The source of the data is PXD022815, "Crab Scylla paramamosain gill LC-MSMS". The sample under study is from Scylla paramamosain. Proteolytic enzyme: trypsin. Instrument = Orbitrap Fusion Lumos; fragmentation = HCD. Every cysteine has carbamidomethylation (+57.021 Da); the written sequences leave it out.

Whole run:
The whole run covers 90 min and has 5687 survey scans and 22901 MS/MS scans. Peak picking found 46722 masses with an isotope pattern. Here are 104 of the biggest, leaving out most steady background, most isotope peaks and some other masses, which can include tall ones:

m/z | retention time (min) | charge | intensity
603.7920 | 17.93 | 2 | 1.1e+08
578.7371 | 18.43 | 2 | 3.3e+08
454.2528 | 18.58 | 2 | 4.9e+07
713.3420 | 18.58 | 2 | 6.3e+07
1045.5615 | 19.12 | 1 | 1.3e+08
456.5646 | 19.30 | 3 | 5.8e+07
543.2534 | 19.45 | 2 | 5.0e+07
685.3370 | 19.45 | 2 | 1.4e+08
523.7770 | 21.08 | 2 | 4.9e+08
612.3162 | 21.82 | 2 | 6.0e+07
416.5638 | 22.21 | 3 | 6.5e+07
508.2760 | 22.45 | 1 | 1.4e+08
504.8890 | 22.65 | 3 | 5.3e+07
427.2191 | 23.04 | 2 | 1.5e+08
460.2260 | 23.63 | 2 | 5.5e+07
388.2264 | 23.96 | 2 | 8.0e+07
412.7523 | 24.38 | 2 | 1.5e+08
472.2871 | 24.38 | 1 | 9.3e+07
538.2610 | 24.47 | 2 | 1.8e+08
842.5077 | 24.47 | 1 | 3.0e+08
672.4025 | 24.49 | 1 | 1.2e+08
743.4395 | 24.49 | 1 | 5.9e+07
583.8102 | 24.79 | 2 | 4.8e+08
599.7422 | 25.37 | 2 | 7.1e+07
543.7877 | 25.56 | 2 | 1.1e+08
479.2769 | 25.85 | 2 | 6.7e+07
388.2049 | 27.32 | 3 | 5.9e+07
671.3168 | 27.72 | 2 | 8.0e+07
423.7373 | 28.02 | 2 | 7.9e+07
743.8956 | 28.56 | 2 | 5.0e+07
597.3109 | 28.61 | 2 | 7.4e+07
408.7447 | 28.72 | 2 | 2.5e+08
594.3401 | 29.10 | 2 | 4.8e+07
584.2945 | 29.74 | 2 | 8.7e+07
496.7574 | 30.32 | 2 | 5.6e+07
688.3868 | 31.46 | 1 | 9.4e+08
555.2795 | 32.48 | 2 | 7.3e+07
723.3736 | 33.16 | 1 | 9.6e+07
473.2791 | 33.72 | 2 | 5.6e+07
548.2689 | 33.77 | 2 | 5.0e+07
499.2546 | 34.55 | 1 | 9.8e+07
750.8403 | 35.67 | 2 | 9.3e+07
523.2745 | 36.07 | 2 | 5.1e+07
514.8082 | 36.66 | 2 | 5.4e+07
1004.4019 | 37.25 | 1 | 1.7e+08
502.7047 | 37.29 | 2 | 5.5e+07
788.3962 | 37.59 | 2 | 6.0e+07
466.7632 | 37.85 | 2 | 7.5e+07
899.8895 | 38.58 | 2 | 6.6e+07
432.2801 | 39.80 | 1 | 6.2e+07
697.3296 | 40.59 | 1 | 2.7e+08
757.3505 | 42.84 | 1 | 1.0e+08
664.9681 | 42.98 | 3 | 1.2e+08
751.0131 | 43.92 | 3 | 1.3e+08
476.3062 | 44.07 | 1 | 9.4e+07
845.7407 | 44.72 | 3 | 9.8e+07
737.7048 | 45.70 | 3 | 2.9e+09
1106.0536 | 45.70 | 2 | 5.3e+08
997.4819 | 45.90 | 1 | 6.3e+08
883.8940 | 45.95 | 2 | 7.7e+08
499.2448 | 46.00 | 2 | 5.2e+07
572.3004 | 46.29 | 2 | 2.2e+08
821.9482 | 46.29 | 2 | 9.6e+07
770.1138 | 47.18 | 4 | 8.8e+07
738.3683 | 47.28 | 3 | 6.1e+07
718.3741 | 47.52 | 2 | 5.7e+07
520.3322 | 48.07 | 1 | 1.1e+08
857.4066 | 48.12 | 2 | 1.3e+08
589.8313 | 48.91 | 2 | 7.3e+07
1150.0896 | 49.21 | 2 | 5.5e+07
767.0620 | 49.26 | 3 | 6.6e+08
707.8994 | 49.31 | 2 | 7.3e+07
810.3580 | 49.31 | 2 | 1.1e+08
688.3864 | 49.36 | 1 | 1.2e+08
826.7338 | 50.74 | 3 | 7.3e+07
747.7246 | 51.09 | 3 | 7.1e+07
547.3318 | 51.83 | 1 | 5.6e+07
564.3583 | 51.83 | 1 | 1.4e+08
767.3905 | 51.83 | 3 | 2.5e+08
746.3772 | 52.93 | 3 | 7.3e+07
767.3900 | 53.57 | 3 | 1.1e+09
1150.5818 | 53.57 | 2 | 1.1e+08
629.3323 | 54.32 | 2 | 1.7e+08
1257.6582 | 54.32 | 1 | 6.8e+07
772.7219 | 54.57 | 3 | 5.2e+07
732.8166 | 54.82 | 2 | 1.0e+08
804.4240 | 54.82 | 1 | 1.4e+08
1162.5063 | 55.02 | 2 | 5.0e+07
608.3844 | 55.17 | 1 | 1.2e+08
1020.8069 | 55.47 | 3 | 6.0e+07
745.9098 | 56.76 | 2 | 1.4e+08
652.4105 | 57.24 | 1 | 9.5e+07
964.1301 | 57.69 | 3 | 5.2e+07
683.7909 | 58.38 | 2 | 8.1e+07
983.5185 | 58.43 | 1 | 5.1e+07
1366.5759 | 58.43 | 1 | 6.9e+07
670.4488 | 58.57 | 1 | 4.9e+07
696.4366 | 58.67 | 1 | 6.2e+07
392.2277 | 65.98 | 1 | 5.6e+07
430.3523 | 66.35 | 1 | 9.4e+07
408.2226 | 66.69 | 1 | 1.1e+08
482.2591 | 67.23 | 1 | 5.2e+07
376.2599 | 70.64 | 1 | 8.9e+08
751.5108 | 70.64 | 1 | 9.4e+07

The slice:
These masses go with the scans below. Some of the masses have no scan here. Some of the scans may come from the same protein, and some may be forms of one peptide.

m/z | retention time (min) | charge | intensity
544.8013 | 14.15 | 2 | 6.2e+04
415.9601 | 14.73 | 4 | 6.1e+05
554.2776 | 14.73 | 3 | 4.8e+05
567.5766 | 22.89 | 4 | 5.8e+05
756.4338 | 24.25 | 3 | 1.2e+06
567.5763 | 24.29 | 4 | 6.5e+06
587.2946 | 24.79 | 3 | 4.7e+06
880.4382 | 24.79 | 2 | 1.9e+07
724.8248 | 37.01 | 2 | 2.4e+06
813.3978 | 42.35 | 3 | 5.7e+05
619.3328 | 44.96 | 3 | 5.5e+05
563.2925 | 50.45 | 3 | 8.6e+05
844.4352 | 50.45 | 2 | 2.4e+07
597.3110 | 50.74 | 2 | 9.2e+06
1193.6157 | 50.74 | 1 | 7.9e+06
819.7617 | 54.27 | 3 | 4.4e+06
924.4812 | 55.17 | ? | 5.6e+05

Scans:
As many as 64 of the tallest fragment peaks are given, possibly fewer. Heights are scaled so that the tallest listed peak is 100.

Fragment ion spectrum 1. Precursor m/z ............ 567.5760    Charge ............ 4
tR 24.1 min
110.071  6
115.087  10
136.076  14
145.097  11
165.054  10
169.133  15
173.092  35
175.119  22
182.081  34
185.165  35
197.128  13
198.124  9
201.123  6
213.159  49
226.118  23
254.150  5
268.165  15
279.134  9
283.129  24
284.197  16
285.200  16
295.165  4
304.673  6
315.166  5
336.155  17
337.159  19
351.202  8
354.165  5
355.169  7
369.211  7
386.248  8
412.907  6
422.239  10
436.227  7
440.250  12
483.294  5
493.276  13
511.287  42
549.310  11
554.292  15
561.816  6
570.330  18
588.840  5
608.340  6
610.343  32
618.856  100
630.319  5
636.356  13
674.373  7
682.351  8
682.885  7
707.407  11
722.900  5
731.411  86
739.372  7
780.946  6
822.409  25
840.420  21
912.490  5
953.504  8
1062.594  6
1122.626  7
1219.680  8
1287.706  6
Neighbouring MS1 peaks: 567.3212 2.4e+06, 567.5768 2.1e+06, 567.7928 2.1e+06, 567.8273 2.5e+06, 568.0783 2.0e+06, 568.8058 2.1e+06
Peptide: PVATAAPVVPQPPIHRPVQHR 0.99
Source protein: Uncharacterized protein (O3P69_016774, A0AAW0SZG3)
Fragment annotation:
110.071  6 <Imm-H>
115.087  10 <none>
136.076  14 <none>
145.097  11 <internal AT-CO>
165.054  10 <none>
169.133  15 <a(2)+>
173.092  35 <internal AT>
175.119  22 <y(1)+>
182.081  34 <none>
185.165  35 <none>
197.128  13 <b(2)+>
198.124  9 <internal PQ-CO>
201.123  6 <none>
213.159  49 <none>
226.118  23 <internal PQ>
254.150  5 <none>
268.165  15 <b(3)+>
279.134  9 <none>
283.129  24 <none>
284.197  16 <none>
285.200  16 <none>
295.165  4 <none>
304.673  6 <none>
315.166  5 <internal ATAA>
336.155  17 <none>
337.159  19 <none>
351.202  8 <b(4)-H2O+>
354.165  5 <none>
355.169  7 <none>
369.211  7 <b(4)+>
386.248  8 <none>
412.907  6 <y(10)+++>
422.239  10 <b(5)-H2O+>
436.227  7 <none>
440.250  12 <b(5)+>
483.294  5 <a(6)+>
493.276  13 <b(6)-H2O+>
511.287  42 <b(6)+>
549.310  11 <none>
554.292  15 <none>
561.816  6 <y(9)-NH3++>
570.330  18 <y(9)++>
588.840  5 <none>
608.340  6 <b(7)+>
610.343  32 <y(10)-NH3++>
618.856  100 <y(10)++>
630.319  5 <none>
636.356  13 <y(5)+>
674.373  7 <y(11)-NH3++>
682.351  8 <none>
682.885  7 <y(11)++>
707.407  11 <b(8)+>
722.900  5 <y(12)-NH3++>
731.411  86 <y(12)++>
739.372  7 <none>
780.946  6 <y(13)++>
822.409  25 <none>
840.420  21 <none>
912.490  5 <y(7)-NH3+>
953.504  8 <none>
1062.594  6 <none>
1122.626  7 <y(9)-NH3+>
1219.680  8 <y(10)-NH3+>
1287.706  6 <none>

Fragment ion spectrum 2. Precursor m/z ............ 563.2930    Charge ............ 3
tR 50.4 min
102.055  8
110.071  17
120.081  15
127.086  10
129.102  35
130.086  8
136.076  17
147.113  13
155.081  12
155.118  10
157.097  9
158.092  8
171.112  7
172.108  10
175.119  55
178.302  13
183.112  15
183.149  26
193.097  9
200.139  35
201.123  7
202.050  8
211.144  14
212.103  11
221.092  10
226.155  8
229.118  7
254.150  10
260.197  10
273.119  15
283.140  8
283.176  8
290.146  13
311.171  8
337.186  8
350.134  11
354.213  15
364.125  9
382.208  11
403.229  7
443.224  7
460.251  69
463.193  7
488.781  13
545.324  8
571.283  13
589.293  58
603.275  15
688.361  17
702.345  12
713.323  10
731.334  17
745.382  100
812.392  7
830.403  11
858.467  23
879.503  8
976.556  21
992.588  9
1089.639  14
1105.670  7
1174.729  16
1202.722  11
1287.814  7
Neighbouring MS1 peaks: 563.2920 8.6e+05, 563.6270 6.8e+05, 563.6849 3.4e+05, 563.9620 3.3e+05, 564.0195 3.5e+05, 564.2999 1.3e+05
Peptide: AGPGVGYEVIGVEGLDR 0.99
Source protein: Uncharacterized protein (O3P69_016774, A0AAW0SZG3)
Fragment annotation:
102.055  8 <Imm-E>
110.071  17 <none>
120.081  15 <none>
127.086  10 <internal GP-CO>
129.102  35 <internal GV-CO>
130.086  8 <none>
136.076  17 <Imm-Y>
147.113  13 <none>
155.081  12 <internal GP>
155.118  10 <none>
157.097  9 <internal GV>
158.092  8 <y(1)-NH3+>
171.112  7 <internal IG>
172.108  10 <none>
175.119  55 <y(1)+>
178.302  13 <none>
183.112  15 <none>
183.149  26 <none>
193.097  9 <internal GY-CO>
200.139  35 <none>
201.123  7 <internal EV-CO>
202.050  8 <none>
211.144  14 <none>
212.103  11 <internal GPG>
221.092  10 <internal GY>
226.155  8 <none>
229.118  7 <internal EV>
254.150  10 <internal PGV>
260.197  10 <none>
273.119  15 <y(2)-NH3+>
283.140  8 <b(4)+>
283.176  8 <none>
290.146  13 <y(2)+>
311.171  8 <internal GPGV>
337.186  8 <none>
350.134  11 <internal GYE>
354.213  15 <a(5)+>
364.125  9 <none>
382.208  11 <b(5)+>
403.229  7 <y(3)+>
443.224  7 <y(4)-NH3+>
460.251  69 <y(4)+>
463.193  7 <none>
488.781  13 <none>
545.324  8 <none>
571.283  13 <y(5)-H2O+>
589.293  58 <y(5)+>
603.275  15 <internal PGVGYE>
688.361  17 <y(6)+>
702.345  12 <none>
713.323  10 <b(8)-H2O+>
731.334  17 <b(8)+>
745.382  100 <y(7)+>
812.392  7 <b(9)-H2O+>
830.403  11 <b(9)+>
858.467  23 <y(8)+>
879.503  8 <none>
976.556  21 <none>
992.588  9 <none>
1089.639  14 <none>
1105.670  7 <none>
1174.729  16 <none>
1202.722  11 <none>
1287.814  7 <none>

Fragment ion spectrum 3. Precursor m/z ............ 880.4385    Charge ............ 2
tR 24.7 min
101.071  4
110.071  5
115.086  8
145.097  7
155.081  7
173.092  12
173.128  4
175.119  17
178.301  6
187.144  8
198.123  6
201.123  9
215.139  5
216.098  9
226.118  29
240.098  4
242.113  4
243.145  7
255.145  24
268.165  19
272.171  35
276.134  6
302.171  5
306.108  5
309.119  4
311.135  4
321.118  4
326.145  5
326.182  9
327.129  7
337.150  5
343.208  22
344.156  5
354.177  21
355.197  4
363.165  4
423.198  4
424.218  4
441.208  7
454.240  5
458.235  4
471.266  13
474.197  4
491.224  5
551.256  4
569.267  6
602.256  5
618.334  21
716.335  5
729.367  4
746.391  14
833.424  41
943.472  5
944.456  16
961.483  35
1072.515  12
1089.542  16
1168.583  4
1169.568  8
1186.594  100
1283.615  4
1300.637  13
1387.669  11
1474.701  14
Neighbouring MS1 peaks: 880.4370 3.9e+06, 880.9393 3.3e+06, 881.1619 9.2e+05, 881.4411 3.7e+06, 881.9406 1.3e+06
Peptide: ATISSNPQQSQFQAPR 0.99
Source protein: Uncharacterized protein (O3P69_016774, A0AAW0SZG3)
Fragment annotation:
101.071  4 <Imm-Q>
110.071  5 <none>
115.086  8 <none>
145.097  7 <a(2)+>
155.081  7 <b(2)-H2O+>
173.092  12 <b(2)+>
173.128  4 <internal IS-CO>
175.119  17 <y(1)+>
178.301  6 <none>
187.144  8 <internal TI-CO>
198.123  6 <internal PQ-CO>
201.123  9 <internal IS>
215.139  5 <internal TI>
216.098  9 <internal QS>
226.118  29 <internal PQ>
240.098  4 <none>
242.113  4 <none>
243.145  7 <none>
255.145  24 <y(2)-NH3+>
268.165  19 <b(3)-H2O+>
272.171  35 <y(2)+>
276.134  6 <internal QF>
302.171  5 <internal TIS>
306.108  5 <none>
309.119  4 <none>
311.135  4 <none>
321.118  4 <none>
326.145  5 <internal QQS-H2O>
326.182  9 <y(3)-NH3+>
327.129  7 <none>
337.150  5 <none>
343.208  22 <y(3)+>
344.156  5 <internal QQS>
354.177  21 <internal PQQ>
355.197  4 <b(4)-H2O+>
363.165  4 <internal SQF>
423.198  4 <none>
424.218  4 <none>
441.208  7 <internal PQQS>
454.240  5 <y(4)-NH3+>
458.235  4 <none>
471.266  13 <y(4)+>
474.197  4 <none>
491.224  5 <internal QSQF>
551.256  4 <none>
569.267  6 <internal PQQSQ>
602.256  5 <none>
618.334  21 <y(5)+>
716.335  5 <internal PQQSQF>
729.367  4 <y(6)-NH3+>
746.391  14 <y(6)+>
833.424  41 <y(7)+>
943.472  5 <y(8)-H2O+>
944.456  16 <y(8)-NH3+>
961.483  35 <y(8)+>
1072.515  12 <y(9)-NH3+>
1089.542  16 <y(9)+>
1168.583  4 <y(10)-H2O+>
1169.568  8 <y(10)-NH3+>
1186.594  100 <y(10)+>
1283.615  4 <y(11)-NH3+>
1300.637  13 <y(11)+>
1387.669  11 <y(12)+>
1474.701  14 <y(13)+>

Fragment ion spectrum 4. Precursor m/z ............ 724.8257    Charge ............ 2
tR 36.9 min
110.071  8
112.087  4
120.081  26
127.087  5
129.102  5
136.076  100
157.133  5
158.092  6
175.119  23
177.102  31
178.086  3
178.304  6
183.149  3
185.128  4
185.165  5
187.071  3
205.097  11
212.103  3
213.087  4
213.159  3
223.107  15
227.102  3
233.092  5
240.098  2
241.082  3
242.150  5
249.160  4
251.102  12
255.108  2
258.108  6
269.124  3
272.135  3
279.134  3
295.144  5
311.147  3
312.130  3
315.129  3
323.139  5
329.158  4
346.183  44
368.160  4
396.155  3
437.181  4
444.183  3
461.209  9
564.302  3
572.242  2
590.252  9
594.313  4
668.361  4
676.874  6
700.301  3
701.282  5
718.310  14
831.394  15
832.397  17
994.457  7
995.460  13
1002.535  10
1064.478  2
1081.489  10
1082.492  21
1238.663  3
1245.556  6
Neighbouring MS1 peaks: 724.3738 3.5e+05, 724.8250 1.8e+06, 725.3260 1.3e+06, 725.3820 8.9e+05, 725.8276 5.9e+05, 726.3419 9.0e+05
Peptide: GFYSYLQEDGNR 0.99
Source protein: Uncharacterized protein (O3P69_016774, A0AAW0SZG3)
Fragment annotation:
110.071  8 <none>
112.087  4 <Imm-R-NH3>
120.081  26 <Imm-F>
127.087  5 <none>
129.102  5 <none>
136.076  100 <Imm-Y>
157.133  5 <none>
158.092  6 <y(1)-NH3+>
175.119  23 <y(1)+>
177.102  31 <a(2)+>
178.086  3 <none>
178.304  6 <none>
183.149  3 <none>
185.128  4 <none>
185.165  5 <none>
187.071  3 <none>
205.097  11 <b(2)+>
212.103  3 <none>
213.087  4 <none>
213.159  3 <none>
223.107  15 <internal YS-CO>
227.102  3 <none>
233.092  5 <internal YS-H2O>
240.098  2 <internal QE-H2O>
241.082  3 <none>
242.150  5 <internal LQ>
249.160  4 <none>
251.102  12 <internal YS>
255.108  2 <none>
258.108  6 <internal QE>
269.124  3 <none>
272.135  3 <y(2)-NH3+>
279.134  3 <none>
295.144  5 <none>
311.147  3 <none>
312.130  3 <none>
315.129  3 <none>
323.139  5 <none>
329.158  4 <y(3)-NH3+>
346.183  44 <y(3)+>
368.160  4 <b(3)+>
396.155  3 <none>
437.181  4 <b(4)-H2O+>
444.183  3 <y(4)-NH3+>
461.209  9 <y(4)+>
564.302  3 <none>
572.242  2 <y(5)-H2O+>
590.252  9 <y(5)+>
594.313  4 <none>
668.361  4 <none>
676.874  6 <none>
700.301  3 <y(6)-H2O+>
701.282  5 <y(6)-NH3+>
718.310  14 <y(6)+>
831.394  15 <y(7)+>
832.397  17 <none>
994.457  7 <y(8)+>
995.460  13 <none>
1002.535  10 <none>
1064.478  2 <none>
1081.489  10 <y(9)+>
1082.492  21 <none>
1238.663  3 <none>
1245.556  6 <none>

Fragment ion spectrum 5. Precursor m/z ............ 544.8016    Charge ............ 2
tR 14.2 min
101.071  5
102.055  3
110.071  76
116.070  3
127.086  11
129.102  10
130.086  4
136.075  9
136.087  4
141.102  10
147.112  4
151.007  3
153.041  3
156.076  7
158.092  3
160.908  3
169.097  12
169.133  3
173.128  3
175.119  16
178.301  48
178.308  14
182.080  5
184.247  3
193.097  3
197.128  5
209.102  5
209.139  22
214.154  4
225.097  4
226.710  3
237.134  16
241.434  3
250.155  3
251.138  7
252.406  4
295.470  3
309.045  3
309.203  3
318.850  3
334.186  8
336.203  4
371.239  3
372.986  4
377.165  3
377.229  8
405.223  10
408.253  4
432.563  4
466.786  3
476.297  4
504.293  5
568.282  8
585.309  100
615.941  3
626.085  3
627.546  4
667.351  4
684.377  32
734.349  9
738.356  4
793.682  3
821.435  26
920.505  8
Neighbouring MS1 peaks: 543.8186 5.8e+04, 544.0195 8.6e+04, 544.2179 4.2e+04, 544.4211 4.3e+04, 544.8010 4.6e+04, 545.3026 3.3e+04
Peptide: APVHVPAQNR 0.85
Source protein: Uncharacterized protein (O3P69_016774, A0AAW0SZG3)
Fragment annotation:
101.071  5 <Imm-Q>
102.055  3 <none>
110.071  76 <Imm-H>
116.070  3 <none>
127.086  11 <none>
129.102  10 <none>
130.086  4 <none>
136.075  9 <none>
136.087  4 <none>
141.102  10 <a(2)+>
147.112  4 <none>
151.007  3 <none>
153.041  3 <none>
156.076  7 <none>
158.092  3 <y(1)-NH3+>
160.908  3 <none>
169.097  12 <b(2)+>
169.133  3 <internal PV-CO>
173.128  3 <none>
175.119  16 <y(1)+>
178.301  48 <none>
178.308  14 <none>
182.080  5 <none>
184.247  3 <none>
193.097  3 <none>
197.128  5 <internal PV>
209.102  5 <none>
209.139  22 <internal VH-CO>
214.154  4 <none>
225.097  4 <none>
226.710  3 <none>
237.134  16 <internal VH>
241.434  3 <none>
250.155  3 <b(3)-H2O+>
251.138  7 <none>
252.406  4 <none>
295.470  3 <none>
309.045  3 <none>
309.203  3 <none>
318.850  3 <none>
334.186  8 <internal PVH>
336.203  4 <internal VHV>
371.239  3 <none>
372.986  4 <none>
377.165  3 <none>
377.229  8 <a(4)+>
405.223  10 <b(4)+>
408.253  4 <none>
432.563  4 <none>
466.786  3 <none>
476.297  4 <a(5)+>
504.293  5 <b(5)+>
568.282  8 <y(5)-NH3+>
585.309  100 <y(5)+>
615.941  3 <none>
626.085  3 <none>
627.546  4 <none>
667.351  4 <y(6)-NH3+>
684.377  32 <y(6)+>
734.349  9 <none>
738.356  4 <none>
793.682  3 <none>
821.435  26 <y(7)+>
920.505  8 <y(8)+>

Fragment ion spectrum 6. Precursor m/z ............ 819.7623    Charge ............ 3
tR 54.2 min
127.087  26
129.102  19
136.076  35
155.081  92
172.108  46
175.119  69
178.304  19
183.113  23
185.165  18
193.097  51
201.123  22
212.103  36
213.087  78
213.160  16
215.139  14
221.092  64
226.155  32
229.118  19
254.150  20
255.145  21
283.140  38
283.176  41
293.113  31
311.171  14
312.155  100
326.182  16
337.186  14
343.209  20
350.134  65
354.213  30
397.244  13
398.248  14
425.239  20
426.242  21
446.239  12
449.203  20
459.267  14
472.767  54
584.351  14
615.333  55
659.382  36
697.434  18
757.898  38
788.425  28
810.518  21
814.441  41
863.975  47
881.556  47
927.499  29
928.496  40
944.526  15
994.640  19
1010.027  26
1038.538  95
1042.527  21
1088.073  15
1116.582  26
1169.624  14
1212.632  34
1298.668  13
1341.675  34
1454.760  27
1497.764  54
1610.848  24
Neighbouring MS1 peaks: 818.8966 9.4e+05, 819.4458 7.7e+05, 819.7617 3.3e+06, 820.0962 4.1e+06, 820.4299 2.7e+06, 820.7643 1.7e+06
Peptide: AGPGVGYEVIGVEGLDRESLGNLR 0.99
Source protein: Uncharacterized protein (O3P69_016774, A0AAW0SZG3)
Fragment annotation:
127.087  26 <internal GP-CO>
129.102  19 <none>
136.076  35 <Imm-Y>
155.081  92 <internal GP>
172.108  46 <none>
175.119  69 <y(1)+>
178.304  19 <none>
183.113  23 <internal SL-H2O>
185.165  18 <internal VI-CO>
193.097  51 <internal GY-CO>
201.123  22 <internal SL>
212.103  36 <internal GPG>
213.087  78 <none>
213.160  16 <internal VI>
215.139  14 <none>
221.092  64 <internal GY>
226.155  32 <none>
229.118  19 <internal EV>
254.150  20 <internal PGV>
255.145  21 <a(4)+>
283.140  38 <b(4)+>
283.176  41 <none>
293.113  31 <internal YE>
311.171  14 <internal GPGV>
312.155  100 <none>
326.182  16 <none>
337.186  14 <none>
343.209  20 <none>
350.134  65 <internal GYE>
354.213  30 <none>
397.244  13 <none>
398.248  14 <none>
425.239  20 <none>
426.242  21 <none>
446.239  12 <none>
449.203  20 <internal VGYE>
459.267  14 <y(4)+>
472.767  54 <y(8)++>
584.351  14 <none>
615.333  55 <y(11)++>
659.382  36 <y(6)+>
697.434  18 <none>
757.898  38 <y(14)++>
788.425  28 <y(7)+>
810.518  21 <none>
814.441  41 <y(15)++>
863.975  47 <y(16)++>
881.556  47 <none>
927.499  29 <y(8)-NH3+>
928.496  40 <y(17)++>
944.526  15 <y(8)+>
994.640  19 <none>
1010.027  26 <y(18)++>
1038.538  95 <y(19)++>
1042.527  21 <y(9)-NH3+>
1088.073  15 <y(20)++>
1116.582  26 <y(21)++>
1169.624  14 <none>
1212.632  34 <y(11)-NH3+>
1298.668  13 <none>
1341.675  34 <y(12)-NH3+>
1454.760  27 <none>
1497.764  54 <y(14)-NH3+>
1610.848  24 <y(15)-NH3+>
Likely co-fragmented peptide: IEDGNDIALIQLPAR (2+), giving y(3)+ 343.21, y(5)+ 584.35, y(6)+ 697.43, y(7)+ 810.52, y(8)+ 881.56, y(9)+ 994.64

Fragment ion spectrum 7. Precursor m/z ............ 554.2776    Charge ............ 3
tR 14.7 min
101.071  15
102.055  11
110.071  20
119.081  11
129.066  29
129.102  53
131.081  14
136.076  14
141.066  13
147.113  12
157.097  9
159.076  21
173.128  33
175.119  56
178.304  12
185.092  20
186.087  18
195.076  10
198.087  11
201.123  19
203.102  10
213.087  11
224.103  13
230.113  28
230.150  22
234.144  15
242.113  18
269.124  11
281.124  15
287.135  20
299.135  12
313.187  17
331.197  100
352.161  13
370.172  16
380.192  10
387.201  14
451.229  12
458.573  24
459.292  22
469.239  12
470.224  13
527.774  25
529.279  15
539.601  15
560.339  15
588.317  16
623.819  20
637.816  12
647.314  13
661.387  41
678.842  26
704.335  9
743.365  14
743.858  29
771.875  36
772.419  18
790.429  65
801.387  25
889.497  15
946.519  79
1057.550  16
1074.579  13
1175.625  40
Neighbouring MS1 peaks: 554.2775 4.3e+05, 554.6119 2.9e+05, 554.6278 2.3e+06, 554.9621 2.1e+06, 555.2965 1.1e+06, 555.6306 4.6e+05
Peptide: TGEYRPRPGPYPDR 0.99
Source protein: Collagen IV NC1 domain-containing protein (O3P69_006572, A0AAW0U336)
Fragment annotation:
101.071  15 <none>
102.055  11 <Imm-E>
110.071  20 <none>
119.081  11 <none>
129.066  29 <none>
129.102  53 <none>
131.081  14 <a(2)+>
136.076  14 <Imm-Y>
141.066  13 <b(2)-H2O+>
147.113  12 <none>
157.097  9 <none>
159.076  21 <b(2)+>
173.128  33 <none>
175.119  56 <y(1)+>
178.304  12 <none>
185.092  20 <none>
186.087  18 <none>
195.076  10 <none>
198.087  11 <none>
201.123  19 <none>
203.102  10 <none>
213.087  11 <none>
224.103  13 <none>
230.113  28 <none>
230.150  22 <none>
234.144  15 <none>
242.113  18 <none>
269.124  11 <none>
281.124  15 <none>
287.135  20 <none>
299.135  12 <none>
313.187  17 <none>
331.197  100 <none>
352.161  13 <none>
370.172  16 <y(3)-NH3+>
380.192  10 <none>
387.201  14 <y(3)+>
451.229  12 <none>
458.573  24 <y(11)+++>
459.292  22 <none>
469.239  12 <none>
470.224  13 <none>
527.774  25 <y(9)++>
529.279  15 <none>
539.601  15 <none>
560.339  15 <none>
588.317  16 <none>
623.819  20 <none>
637.816  12 <b(11)++>
647.314  13 <y(5)+>
661.387  41 <none>
678.842  26 <y(11)-NH3++>
704.335  9 <b(6)+>
743.365  14 <y(12)-NH3++>
743.858  29 <b(13)++>
771.875  36 <y(13)-NH3++>
772.419  18 <none>
790.429  65 <none>
801.387  25 <y(7)+>
889.497  15 <none>
946.519  79 <none>
1057.550  16 <none>
1074.579  13 <none>
1175.625  40 <none>

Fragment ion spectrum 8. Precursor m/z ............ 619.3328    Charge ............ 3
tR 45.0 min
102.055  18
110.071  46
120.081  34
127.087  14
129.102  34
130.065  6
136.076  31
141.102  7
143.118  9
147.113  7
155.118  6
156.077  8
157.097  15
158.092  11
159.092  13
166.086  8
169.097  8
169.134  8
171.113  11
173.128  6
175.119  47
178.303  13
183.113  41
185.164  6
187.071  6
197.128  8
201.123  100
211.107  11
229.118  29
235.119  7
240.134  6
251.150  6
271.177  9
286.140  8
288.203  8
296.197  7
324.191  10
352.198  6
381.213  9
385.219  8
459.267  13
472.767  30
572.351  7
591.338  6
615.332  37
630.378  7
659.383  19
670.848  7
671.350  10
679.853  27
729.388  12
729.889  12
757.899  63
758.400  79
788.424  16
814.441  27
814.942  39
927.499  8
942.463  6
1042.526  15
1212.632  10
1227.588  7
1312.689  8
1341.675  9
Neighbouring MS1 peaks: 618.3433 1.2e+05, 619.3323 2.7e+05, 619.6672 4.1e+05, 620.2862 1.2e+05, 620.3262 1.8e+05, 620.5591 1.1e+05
Relative to scan 6, the neutral mass is about 601.29 Da lighter. Recurring here: scan 6's y(1)+, y(4)+, y(6)+, y(7)+, y(8)++, y(11)++, y(14)++ and y(15)++.
Peptide: EVIGVEGLDRESLGNLR 0.99
Source protein: Uncharacterized protein (O3P69_016774, A0AAW0SZG3)
Fragment annotation:
102.055  18 <a(1)+>
110.071  46 <none>
120.081  34 <none>
127.087  14 <none>
129.102  34 <internal GV-CO>
130.065  6 <none>
136.076  31 <none>
141.102  7 <none>
143.118  9 <internal IG-CO>
147.113  7 <none>
155.118  6 <none>
156.077  8 <none>
157.097  15 <internal GV>
158.092  11 <y(1)-NH3+>
159.092  13 <none>
166.086  8 <none>
169.097  8 <none>
169.134  8 <none>
171.113  11 <internal IG>
173.128  6 <none>
175.119  47 <y(1)+>
178.303  13 <none>
183.113  41 <none>
185.164  6 <none>
187.071  6 <internal EG>
197.128  8 <none>
201.123  100 <a(2)+>
211.107  11 <b(2)-H2O+>
229.118  29 <b(2)+>
235.119  7 <none>
240.134  6 <none>
251.150  6 <none>
271.177  9 <y(2)-NH3+>
286.140  8 <internal GVE>
288.203  8 <y(2)+>
296.197  7 <none>
324.191  10 <b(3)-H2O+>
352.198  6 <none>
381.213  9 <b(4)-H2O+>
385.219  8 <y(3)-NH3+>
459.267  13 <y(4)+>
472.767  30 <y(8)++>
572.351  7 <y(5)+>
591.338  6 <none>
615.332  37 <y(11)++>
630.378  7 <none>
659.383  19 <y(6)+>
670.848  7 <y(12)-H2O++>
671.350  10 <y(12)-H2O++ isotope>
679.853  27 <y(12)++>
729.388  12 <y(13)++>
729.889  12 <y(13)++ isotope>
757.899  63 <y(14)++>
758.400  79 <y(14)++ isotope>
788.424  16 <y(7)+>
814.441  27 <y(15)++>
814.942  39 <y(15)++ isotope>
927.499  8 <y(8)-NH3+>
942.463  6 <none>
1042.526  15 <y(9)-NH3+>
1212.632  10 <y(11)-NH3+>
1227.588  7 <none>
1312.689  8 <none>
1341.675  9 <y(12)-NH3+>

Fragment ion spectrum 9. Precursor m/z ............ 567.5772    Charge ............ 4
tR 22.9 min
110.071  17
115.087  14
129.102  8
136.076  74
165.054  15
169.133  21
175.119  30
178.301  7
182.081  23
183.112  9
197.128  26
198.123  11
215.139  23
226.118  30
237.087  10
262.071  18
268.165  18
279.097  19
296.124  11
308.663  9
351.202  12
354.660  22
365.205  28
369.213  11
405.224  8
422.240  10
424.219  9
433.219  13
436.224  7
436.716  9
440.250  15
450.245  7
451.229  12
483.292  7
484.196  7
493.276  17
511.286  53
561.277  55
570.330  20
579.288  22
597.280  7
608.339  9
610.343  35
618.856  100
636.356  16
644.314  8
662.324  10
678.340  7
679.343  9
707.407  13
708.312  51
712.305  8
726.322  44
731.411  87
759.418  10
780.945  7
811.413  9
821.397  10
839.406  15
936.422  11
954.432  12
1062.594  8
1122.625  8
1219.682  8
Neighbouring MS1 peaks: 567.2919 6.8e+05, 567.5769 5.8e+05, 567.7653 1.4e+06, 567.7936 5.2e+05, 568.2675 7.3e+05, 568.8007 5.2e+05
The same precursor as scan 1. Shared peaks include that scan's b(7)+, b(8)+, y(1)+, y(5)+, y(9)++, y(10)++, y(12)++ and y(13)++.
Peptide: PVATAAPVVPQPPIHRPVQHR 0.99
Source protein: Uncharacterized protein (O3P69_016774, A0AAW0SZG3)
Fragment annotation:
110.071  17 <Imm-H>
115.087  14 <none>
129.102  8 <none>
136.076  74 <none>
165.054  15 <none>
169.133  21 <a(2)+>
175.119  30 <y(1)+>
178.301  7 <none>
182.081  23 <none>
183.112  9 <none>
197.128  26 <b(2)+>
198.123  11 <internal PQ-CO>
215.139  23 <none>
226.118  30 <internal PQ>
237.087  10 <none>
262.071  18 <none>
268.165  18 <b(3)+>
279.097  19 <none>
296.124  11 <none>
308.663  9 <none>
351.202  12 <b(4)-H2O+>
354.660  22 <none>
365.205  28 <none>
369.213  11 <b(4)+>
405.224  8 <none>
422.240  10 <b(5)-H2O+>
424.219  9 <none>
433.219  13 <none>
436.224  7 <none>
436.716  9 <none>
440.250  15 <b(5)+>
450.245  7 <none>
451.229  12 <none>
483.292  7 <a(6)+>
484.196  7 <none>
493.276  17 <b(6)-H2O+>
511.286  53 <b(6)+>
561.277  55 <none>
570.330  20 <y(9)++>
579.288  22 <none>
597.280  7 <none>
608.339  9 <b(7)+>
610.343  35 <y(10)-NH3++>
618.856  100 <y(10)++>
636.356  16 <y(5)+>
644.314  8 <none>
662.324  10 <none>
678.340  7 <none>
679.343  9 <none>
707.407  13 <b(8)+>
708.312  51 <none>
712.305  8 <none>
726.322  44 <none>
731.411  87 <y(12)++>
759.418  10 <none>
780.945  7 <y(13)++>
811.413  9 <none>
821.397  10 <none>
839.406  15 <none>
936.422  11 <none>
954.432  12 <none>
1062.594  8 <none>
1122.625  8 <y(9)-NH3+>
1219.682  8 <y(10)-NH3+>

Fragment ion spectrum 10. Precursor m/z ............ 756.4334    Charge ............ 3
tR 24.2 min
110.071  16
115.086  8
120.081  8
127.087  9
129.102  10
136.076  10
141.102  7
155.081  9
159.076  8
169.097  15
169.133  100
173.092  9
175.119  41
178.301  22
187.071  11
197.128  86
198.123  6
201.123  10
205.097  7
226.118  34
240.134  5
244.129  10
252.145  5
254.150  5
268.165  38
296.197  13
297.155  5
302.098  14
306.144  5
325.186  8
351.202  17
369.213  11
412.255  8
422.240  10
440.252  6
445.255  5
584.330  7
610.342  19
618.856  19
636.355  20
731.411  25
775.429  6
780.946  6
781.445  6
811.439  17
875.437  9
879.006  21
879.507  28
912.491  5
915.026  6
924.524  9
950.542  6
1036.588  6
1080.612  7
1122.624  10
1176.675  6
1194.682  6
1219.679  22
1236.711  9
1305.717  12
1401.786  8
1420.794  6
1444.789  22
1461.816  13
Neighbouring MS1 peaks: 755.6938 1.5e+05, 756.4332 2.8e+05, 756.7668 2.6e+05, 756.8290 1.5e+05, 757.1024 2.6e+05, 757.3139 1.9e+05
The same neutral mass as scan 9, in a different charge state. The peaks in common include scan 9's b(3)+, b(4)+, b(5)+, y(1)+, y(5)+, y(10)++, y(12)++ and y(13)++.
Peptide: PVATAAPVVPQPPIHRPVQHR 0.99
Source protein: Uncharacterized protein (O3P69_016774, A0AAW0SZG3)
Fragment annotation:
110.071  16 <Imm-H>
115.086  8 <none>
120.081  8 <none>
127.087  9 <none>
129.102  10 <none>
136.076  10 <none>
141.102  7 <internal AP-CO>
155.081  9 <internal AT-H2O>
159.076  8 <none>
169.097  15 <internal AP>
169.133  100 <a(2)+>
173.092  9 <internal AT>
175.119  41 <y(1)+>
178.301  22 <none>
187.071  11 <none>
197.128  86 <b(2)+>
198.123  6 <internal PQ-CO>
201.123  10 <none>
205.097  7 <none>
226.118  34 <internal PQ>
240.134  5 <internal AAP>
244.129  10 <internal ATA>
252.145  5 <none>
254.150  5 <none>
268.165  38 <b(3)+>
296.197  13 <internal PVV>
297.155  5 <none>
302.098  14 <none>
306.144  5 <none>
325.186  8 <internal VPQ>
351.202  17 <b(4)-H2O+>
369.213  11 <b(4)+>
412.255  8 <a(5)+>
422.240  10 <b(5)-H2O+>
440.252  6 <b(5)+>
445.255  5 <internal PPIH>
584.330  7 <none>
610.342  19 <y(10)-NH3++>
618.856  19 <y(10)++>
636.355  20 <y(5)+>
731.411  25 <y(12)++>
775.429  6 <y(6)-NH3+>
780.946  6 <y(13)++>
781.445  6 <y(13)++ isotope>
811.439  17 <none>
875.437  9 <none>
879.006  21 <y(15)++>
879.507  28 <y(15)++ isotope>
912.491  5 <y(7)-NH3+>
915.026  6 <none>
924.524  9 <none>
950.542  6 <none>
1036.588  6 <none>
1080.612  7 <none>
1122.624  10 <y(9)-NH3+>
1176.675  6 <none>
1194.682  6 <none>
1219.679  22 <y(10)-NH3+>
1236.711  9 <y(10)+>
1305.717  12 <none>
1401.786  8 <none>
1420.794  6 <none>
1444.789  22 <y(12)-NH3+>
1461.816  13 <y(12)+>

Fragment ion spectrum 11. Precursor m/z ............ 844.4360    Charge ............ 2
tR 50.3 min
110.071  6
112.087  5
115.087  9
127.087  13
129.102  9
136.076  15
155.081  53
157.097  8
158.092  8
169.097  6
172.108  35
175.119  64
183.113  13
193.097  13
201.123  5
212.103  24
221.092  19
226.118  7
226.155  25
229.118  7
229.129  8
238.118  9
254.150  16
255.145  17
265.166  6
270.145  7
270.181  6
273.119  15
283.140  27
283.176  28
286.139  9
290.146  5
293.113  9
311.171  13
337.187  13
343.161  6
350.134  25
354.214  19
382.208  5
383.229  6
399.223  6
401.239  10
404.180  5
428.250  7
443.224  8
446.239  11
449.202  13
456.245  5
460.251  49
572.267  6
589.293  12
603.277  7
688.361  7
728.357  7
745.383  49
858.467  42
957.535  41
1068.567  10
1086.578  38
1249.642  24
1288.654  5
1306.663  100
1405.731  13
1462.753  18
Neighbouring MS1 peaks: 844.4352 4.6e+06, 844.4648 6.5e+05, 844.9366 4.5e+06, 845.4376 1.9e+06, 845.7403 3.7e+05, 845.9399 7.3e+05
The same neutral mass as scan 2, at another charge and at about the same time. Shared peaks include scan 2's b(5)+, y(1)+, y(2)+, y(4)+, y(5)+, y(6)+, y(7)+ and y(8)+.
Peptide: AGPGVGYEVIGVEGLDR 0.99
Source protein: Uncharacterized protein (O3P69_016774, A0AAW0SZG3)
Fragment annotation:
110.071  6 <none>
112.087  5 <Imm-R-NH3>
115.087  9 <none>
127.087  13 <internal GP-CO>
129.102  9 <internal GV-CO>
136.076  15 <Imm-Y>
155.081  53 <internal GP>
157.097  8 <internal GV>
158.092  8 <y(1)-NH3+>
169.097  6 <none>
172.108  35 <none>
175.119  64 <y(1)+>
183.113  13 <none>
193.097  13 <internal GY-CO>
201.123  5 <internal EV-CO>
212.103  24 <internal GPG>
221.092  19 <internal GY>
226.118  7 <b(3)+>
226.155  25 <none>
229.118  7 <internal EV>
229.129  8 <none>
238.118  9 <none>
254.150  16 <internal PGV>
255.145  17 <a(4)+>
265.166  6 <none>
270.145  7 <none>
270.181  6 <internal VIG>
273.119  15 <y(2)-NH3+>
283.140  27 <b(4)+>
283.176  28 <none>
286.139  9 <internal GVE>
290.146  5 <y(2)+>
293.113  9 <internal YE>
311.171  13 <internal GPGV>
337.187  13 <none>
343.161  6 <internal GVEG>
350.134  25 <internal GYE>
354.214  19 <a(5)+>
382.208  5 <b(5)+>
383.229  6 <none>
399.223  6 <internal EVIG>
401.239  10 <none>
404.180  5 <none>
428.250  7 <none>
443.224  8 <y(4)-NH3+>
446.239  11 <none>
449.202  13 <internal VGYE>
456.245  5 <none>
460.251  49 <y(4)+>
572.267  6 <y(5)-NH3+>
589.293  12 <y(5)+>
603.277  7 <internal PGVGYE>
688.361  7 <y(6)+>
728.357  7 <y(7)-NH3+>
745.383  49 <y(7)+>
858.467  42 <y(8)+>
957.535  41 <y(9)+>
1068.567  10 <y(10)-H2O+>
1086.578  38 <y(10)+>
1249.642  24 <y(11)+>
1288.654  5 <y(12)-H2O+>
1306.663  100 <y(12)+>
1405.731  13 <y(13)+>
1462.753  18 <y(14)+>

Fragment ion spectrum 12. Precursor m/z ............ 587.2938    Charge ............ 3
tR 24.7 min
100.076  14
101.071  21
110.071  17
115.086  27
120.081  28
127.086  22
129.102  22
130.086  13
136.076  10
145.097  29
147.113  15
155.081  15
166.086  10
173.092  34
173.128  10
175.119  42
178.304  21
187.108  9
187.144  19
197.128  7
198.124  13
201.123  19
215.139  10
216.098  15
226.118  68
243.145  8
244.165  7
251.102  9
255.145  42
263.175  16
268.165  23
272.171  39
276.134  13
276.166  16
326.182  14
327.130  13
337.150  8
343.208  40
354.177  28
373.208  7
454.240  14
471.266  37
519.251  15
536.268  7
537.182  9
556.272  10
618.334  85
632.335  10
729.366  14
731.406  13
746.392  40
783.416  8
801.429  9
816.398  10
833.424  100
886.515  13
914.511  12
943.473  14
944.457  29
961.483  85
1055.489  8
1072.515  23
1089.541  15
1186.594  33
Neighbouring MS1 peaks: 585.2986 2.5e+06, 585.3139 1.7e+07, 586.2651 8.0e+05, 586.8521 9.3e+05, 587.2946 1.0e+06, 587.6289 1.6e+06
Same neutral mass as scan 3, at another charge and at about the same time. Recurring here: that scan's y(3)+, y(4)+, y(5)+, y(6)+, y(7)+, y(8)+, y(9)+ and y(10)+.
Peptide: ATISSNPQQSQFQAPR 0.99
Source protein: Uncharacterized protein (O3P69_016774, A0AAW0SZG3)
Fragment annotation:
100.076  14 <none>
101.071  21 <Imm-Q>
110.071  17 <none>
115.086  27 <none>
120.081  28 <Imm-F>
127.086  22 <none>
129.102  22 <none>
130.086  13 <none>
136.076  10 <none>
145.097  29 <a(2)+>
147.113  15 <none>
155.081  15 <b(2)-H2O+>
166.086  10 <none>
173.092  34 <b(2)+>
173.128  10 <internal IS-CO>
175.119  42 <y(1)+>
178.304  21 <none>
187.108  9 <none>
187.144  19 <internal TI-CO>
197.128  7 <internal TI-H2O>
198.124  13 <internal PQ-CO>
201.123  19 <internal IS>
215.139  10 <internal TI>
216.098  15 <internal QS>
226.118  68 <internal PQ>
243.145  8 <none>
244.165  7 <none>
251.102  9 <none>
255.145  42 <y(2)-NH3+>
263.175  16 <none>
268.165  23 <b(3)-H2O+>
272.171  39 <y(2)+>
276.134  13 <internal QF>
276.166  16 <none>
326.182  14 <y(3)-NH3+>
327.130  13 <none>
337.150  8 <none>
343.208  40 <y(3)+>
354.177  28 <internal PQQ>
373.208  7 <b(4)+>
454.240  14 <y(4)-NH3+>
471.266  37 <y(4)+>
519.251  15 <none>
536.268  7 <y(9)-H2O++>
537.182  9 <none>
556.272  10 <b(6)-H2O+>
618.334  85 <y(5)+>
632.335  10 <none>
729.366  14 <y(6)-NH3+>
731.406  13 <none>
746.392  40 <y(6)+>
783.416  8 <none>
801.429  9 <none>
816.398  10 <y(7)-NH3+>
833.424  100 <y(7)+>
886.515  13 <none>
914.511  12 <none>
943.473  14 <y(8)-H2O+>
944.457  29 <y(8)-NH3+>
961.483  85 <y(8)+>
1055.489  8 <none>
1072.515  23 <y(9)-NH3+>
1089.541  15 <y(9)+>
1186.594  33 <y(10)+>

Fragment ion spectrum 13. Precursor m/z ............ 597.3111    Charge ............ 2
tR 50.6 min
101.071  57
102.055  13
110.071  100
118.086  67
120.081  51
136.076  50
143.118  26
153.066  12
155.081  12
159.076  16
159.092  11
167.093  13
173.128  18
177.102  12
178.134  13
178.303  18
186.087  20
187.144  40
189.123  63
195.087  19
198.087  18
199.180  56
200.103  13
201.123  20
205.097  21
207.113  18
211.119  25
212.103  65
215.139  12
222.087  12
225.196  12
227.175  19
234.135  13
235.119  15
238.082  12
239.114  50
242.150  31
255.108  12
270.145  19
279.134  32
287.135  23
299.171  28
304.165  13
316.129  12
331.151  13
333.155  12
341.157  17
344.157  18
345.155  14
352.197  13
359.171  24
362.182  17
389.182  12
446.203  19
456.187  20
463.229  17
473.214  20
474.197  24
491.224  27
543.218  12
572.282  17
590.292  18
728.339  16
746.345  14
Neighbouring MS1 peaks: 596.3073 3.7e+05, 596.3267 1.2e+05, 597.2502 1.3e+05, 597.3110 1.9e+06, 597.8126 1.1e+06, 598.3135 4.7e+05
Peptide: TGQGFVSSLQAV 0.99
Source protein: Uncharacterized protein (O3P69_016774, A0AAW0SZG3)
Fragment annotation:
101.071  57 <Imm-Q>
102.055  13 <none>
110.071  100 <none>
118.086  67 <y(1)+>
120.081  51 <Imm-F>
136.076  50 <none>
143.118  26 <none>
153.066  12 <none>
155.081  12 <none>
159.076  16 <b(2)+>
159.092  11 <none>
167.093  13 <none>
173.128  18 <none>
177.102  12 <none>
178.134  13 <none>
178.303  18 <none>
186.087  20 <none>
187.144  40 <none>
189.123  63 <y(2)+>
195.087  19 <none>
198.087  18 <none>
199.180  56 <none>
200.103  13 <none>
201.123  20 <none>
205.097  21 <none>
207.113  18 <none>
211.119  25 <none>
212.103  65 <none>
215.139  12 <none>
222.087  12 <none>
225.196  12 <none>
227.175  19 <none>
234.135  13 <none>
235.119  15 <none>
238.082  12 <none>
239.114  50 <none>
242.150  31 <none>
255.108  12 <none>
270.145  19 <none>
279.134  32 <none>
287.135  23 <b(3)+>
299.171  28 <y(3)-H2O+>
304.165  13 <internal GFV>
316.129  12 <none>
331.151  13 <none>
333.155  12 <internal QGF>
341.157  17 <none>
344.157  18 <b(4)+>
345.155  14 <none>
352.197  13 <none>
359.171  24 <none>
362.182  17 <none>
389.182  12 <none>
446.203  19 <none>
456.187  20 <none>
463.229  17 <a(5)+>
473.214  20 <b(5)-H2O+>
474.197  24 <b(5)-NH3+>
491.224  27 <b(5)+>
543.218  12 <none>
572.282  17 <b(6)-H2O+>
590.292  18 <b(6)+>
728.339  16 <none>
746.345  14 <b(8)-H2O+>

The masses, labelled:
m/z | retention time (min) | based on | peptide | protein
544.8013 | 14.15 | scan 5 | APVHVPAQNR | Uncharacterized protein (A0AAW0SZG3)
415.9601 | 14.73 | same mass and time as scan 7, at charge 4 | TGEYRPRPGPYPDR | Collagen IV NC1 domain-containing protein (A0AAW0U336)
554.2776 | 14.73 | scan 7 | TGEYRPRPGPYPDR | Collagen IV NC1 domain-containing protein (A0AAW0U336)
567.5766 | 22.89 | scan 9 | PVATAAPVVPQPPIHRPVQHR | Uncharacterized protein (A0AAW0SZG3)
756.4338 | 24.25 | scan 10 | PVATAAPVVPQPPIHRPVQHR | Uncharacterized protein (A0AAW0SZG3)
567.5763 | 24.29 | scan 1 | PVATAAPVVPQPPIHRPVQHR | Uncharacterized protein (A0AAW0SZG3)
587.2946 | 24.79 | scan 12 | ATISSNPQQSQFQAPR | Uncharacterized protein (A0AAW0SZG3)
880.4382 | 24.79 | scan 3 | ATISSNPQQSQFQAPR | Uncharacterized protein (A0AAW0SZG3)
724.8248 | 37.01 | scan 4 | GFYSYLQEDGNR | Uncharacterized protein (A0AAW0SZG3)
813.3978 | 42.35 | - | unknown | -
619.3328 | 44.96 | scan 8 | EVIGVEGLDRESLGNLR | Uncharacterized protein (A0AAW0SZG3)
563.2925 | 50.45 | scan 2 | AGPGVGYEVIGVEGLDR | Uncharacterized protein (A0AAW0SZG3)
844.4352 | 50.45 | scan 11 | AGPGVGYEVIGVEGLDR | Uncharacterized protein (A0AAW0SZG3)
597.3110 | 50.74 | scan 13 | TGQGFVSSLQAV | Uncharacterized protein (A0AAW0SZG3)
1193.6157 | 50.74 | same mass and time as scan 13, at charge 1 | TGQGFVSSLQAV | Uncharacterized protein (A0AAW0SZG3)
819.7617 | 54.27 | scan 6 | AGPGVGYEVIGVEGLDRESLGNLR | Uncharacterized protein (A0AAW0SZG3)
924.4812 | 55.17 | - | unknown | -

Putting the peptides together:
- Scans 1, 2, 3, 4, 5, 6, 8, 9, 10, 11, 12 and 13: 8 peptides of Uncharacterized protein (O3P69_016774, A0AAW0SZG3). These scans cover residues 68-79, 86-125, 131-161 and 193-204 of its 204 residues.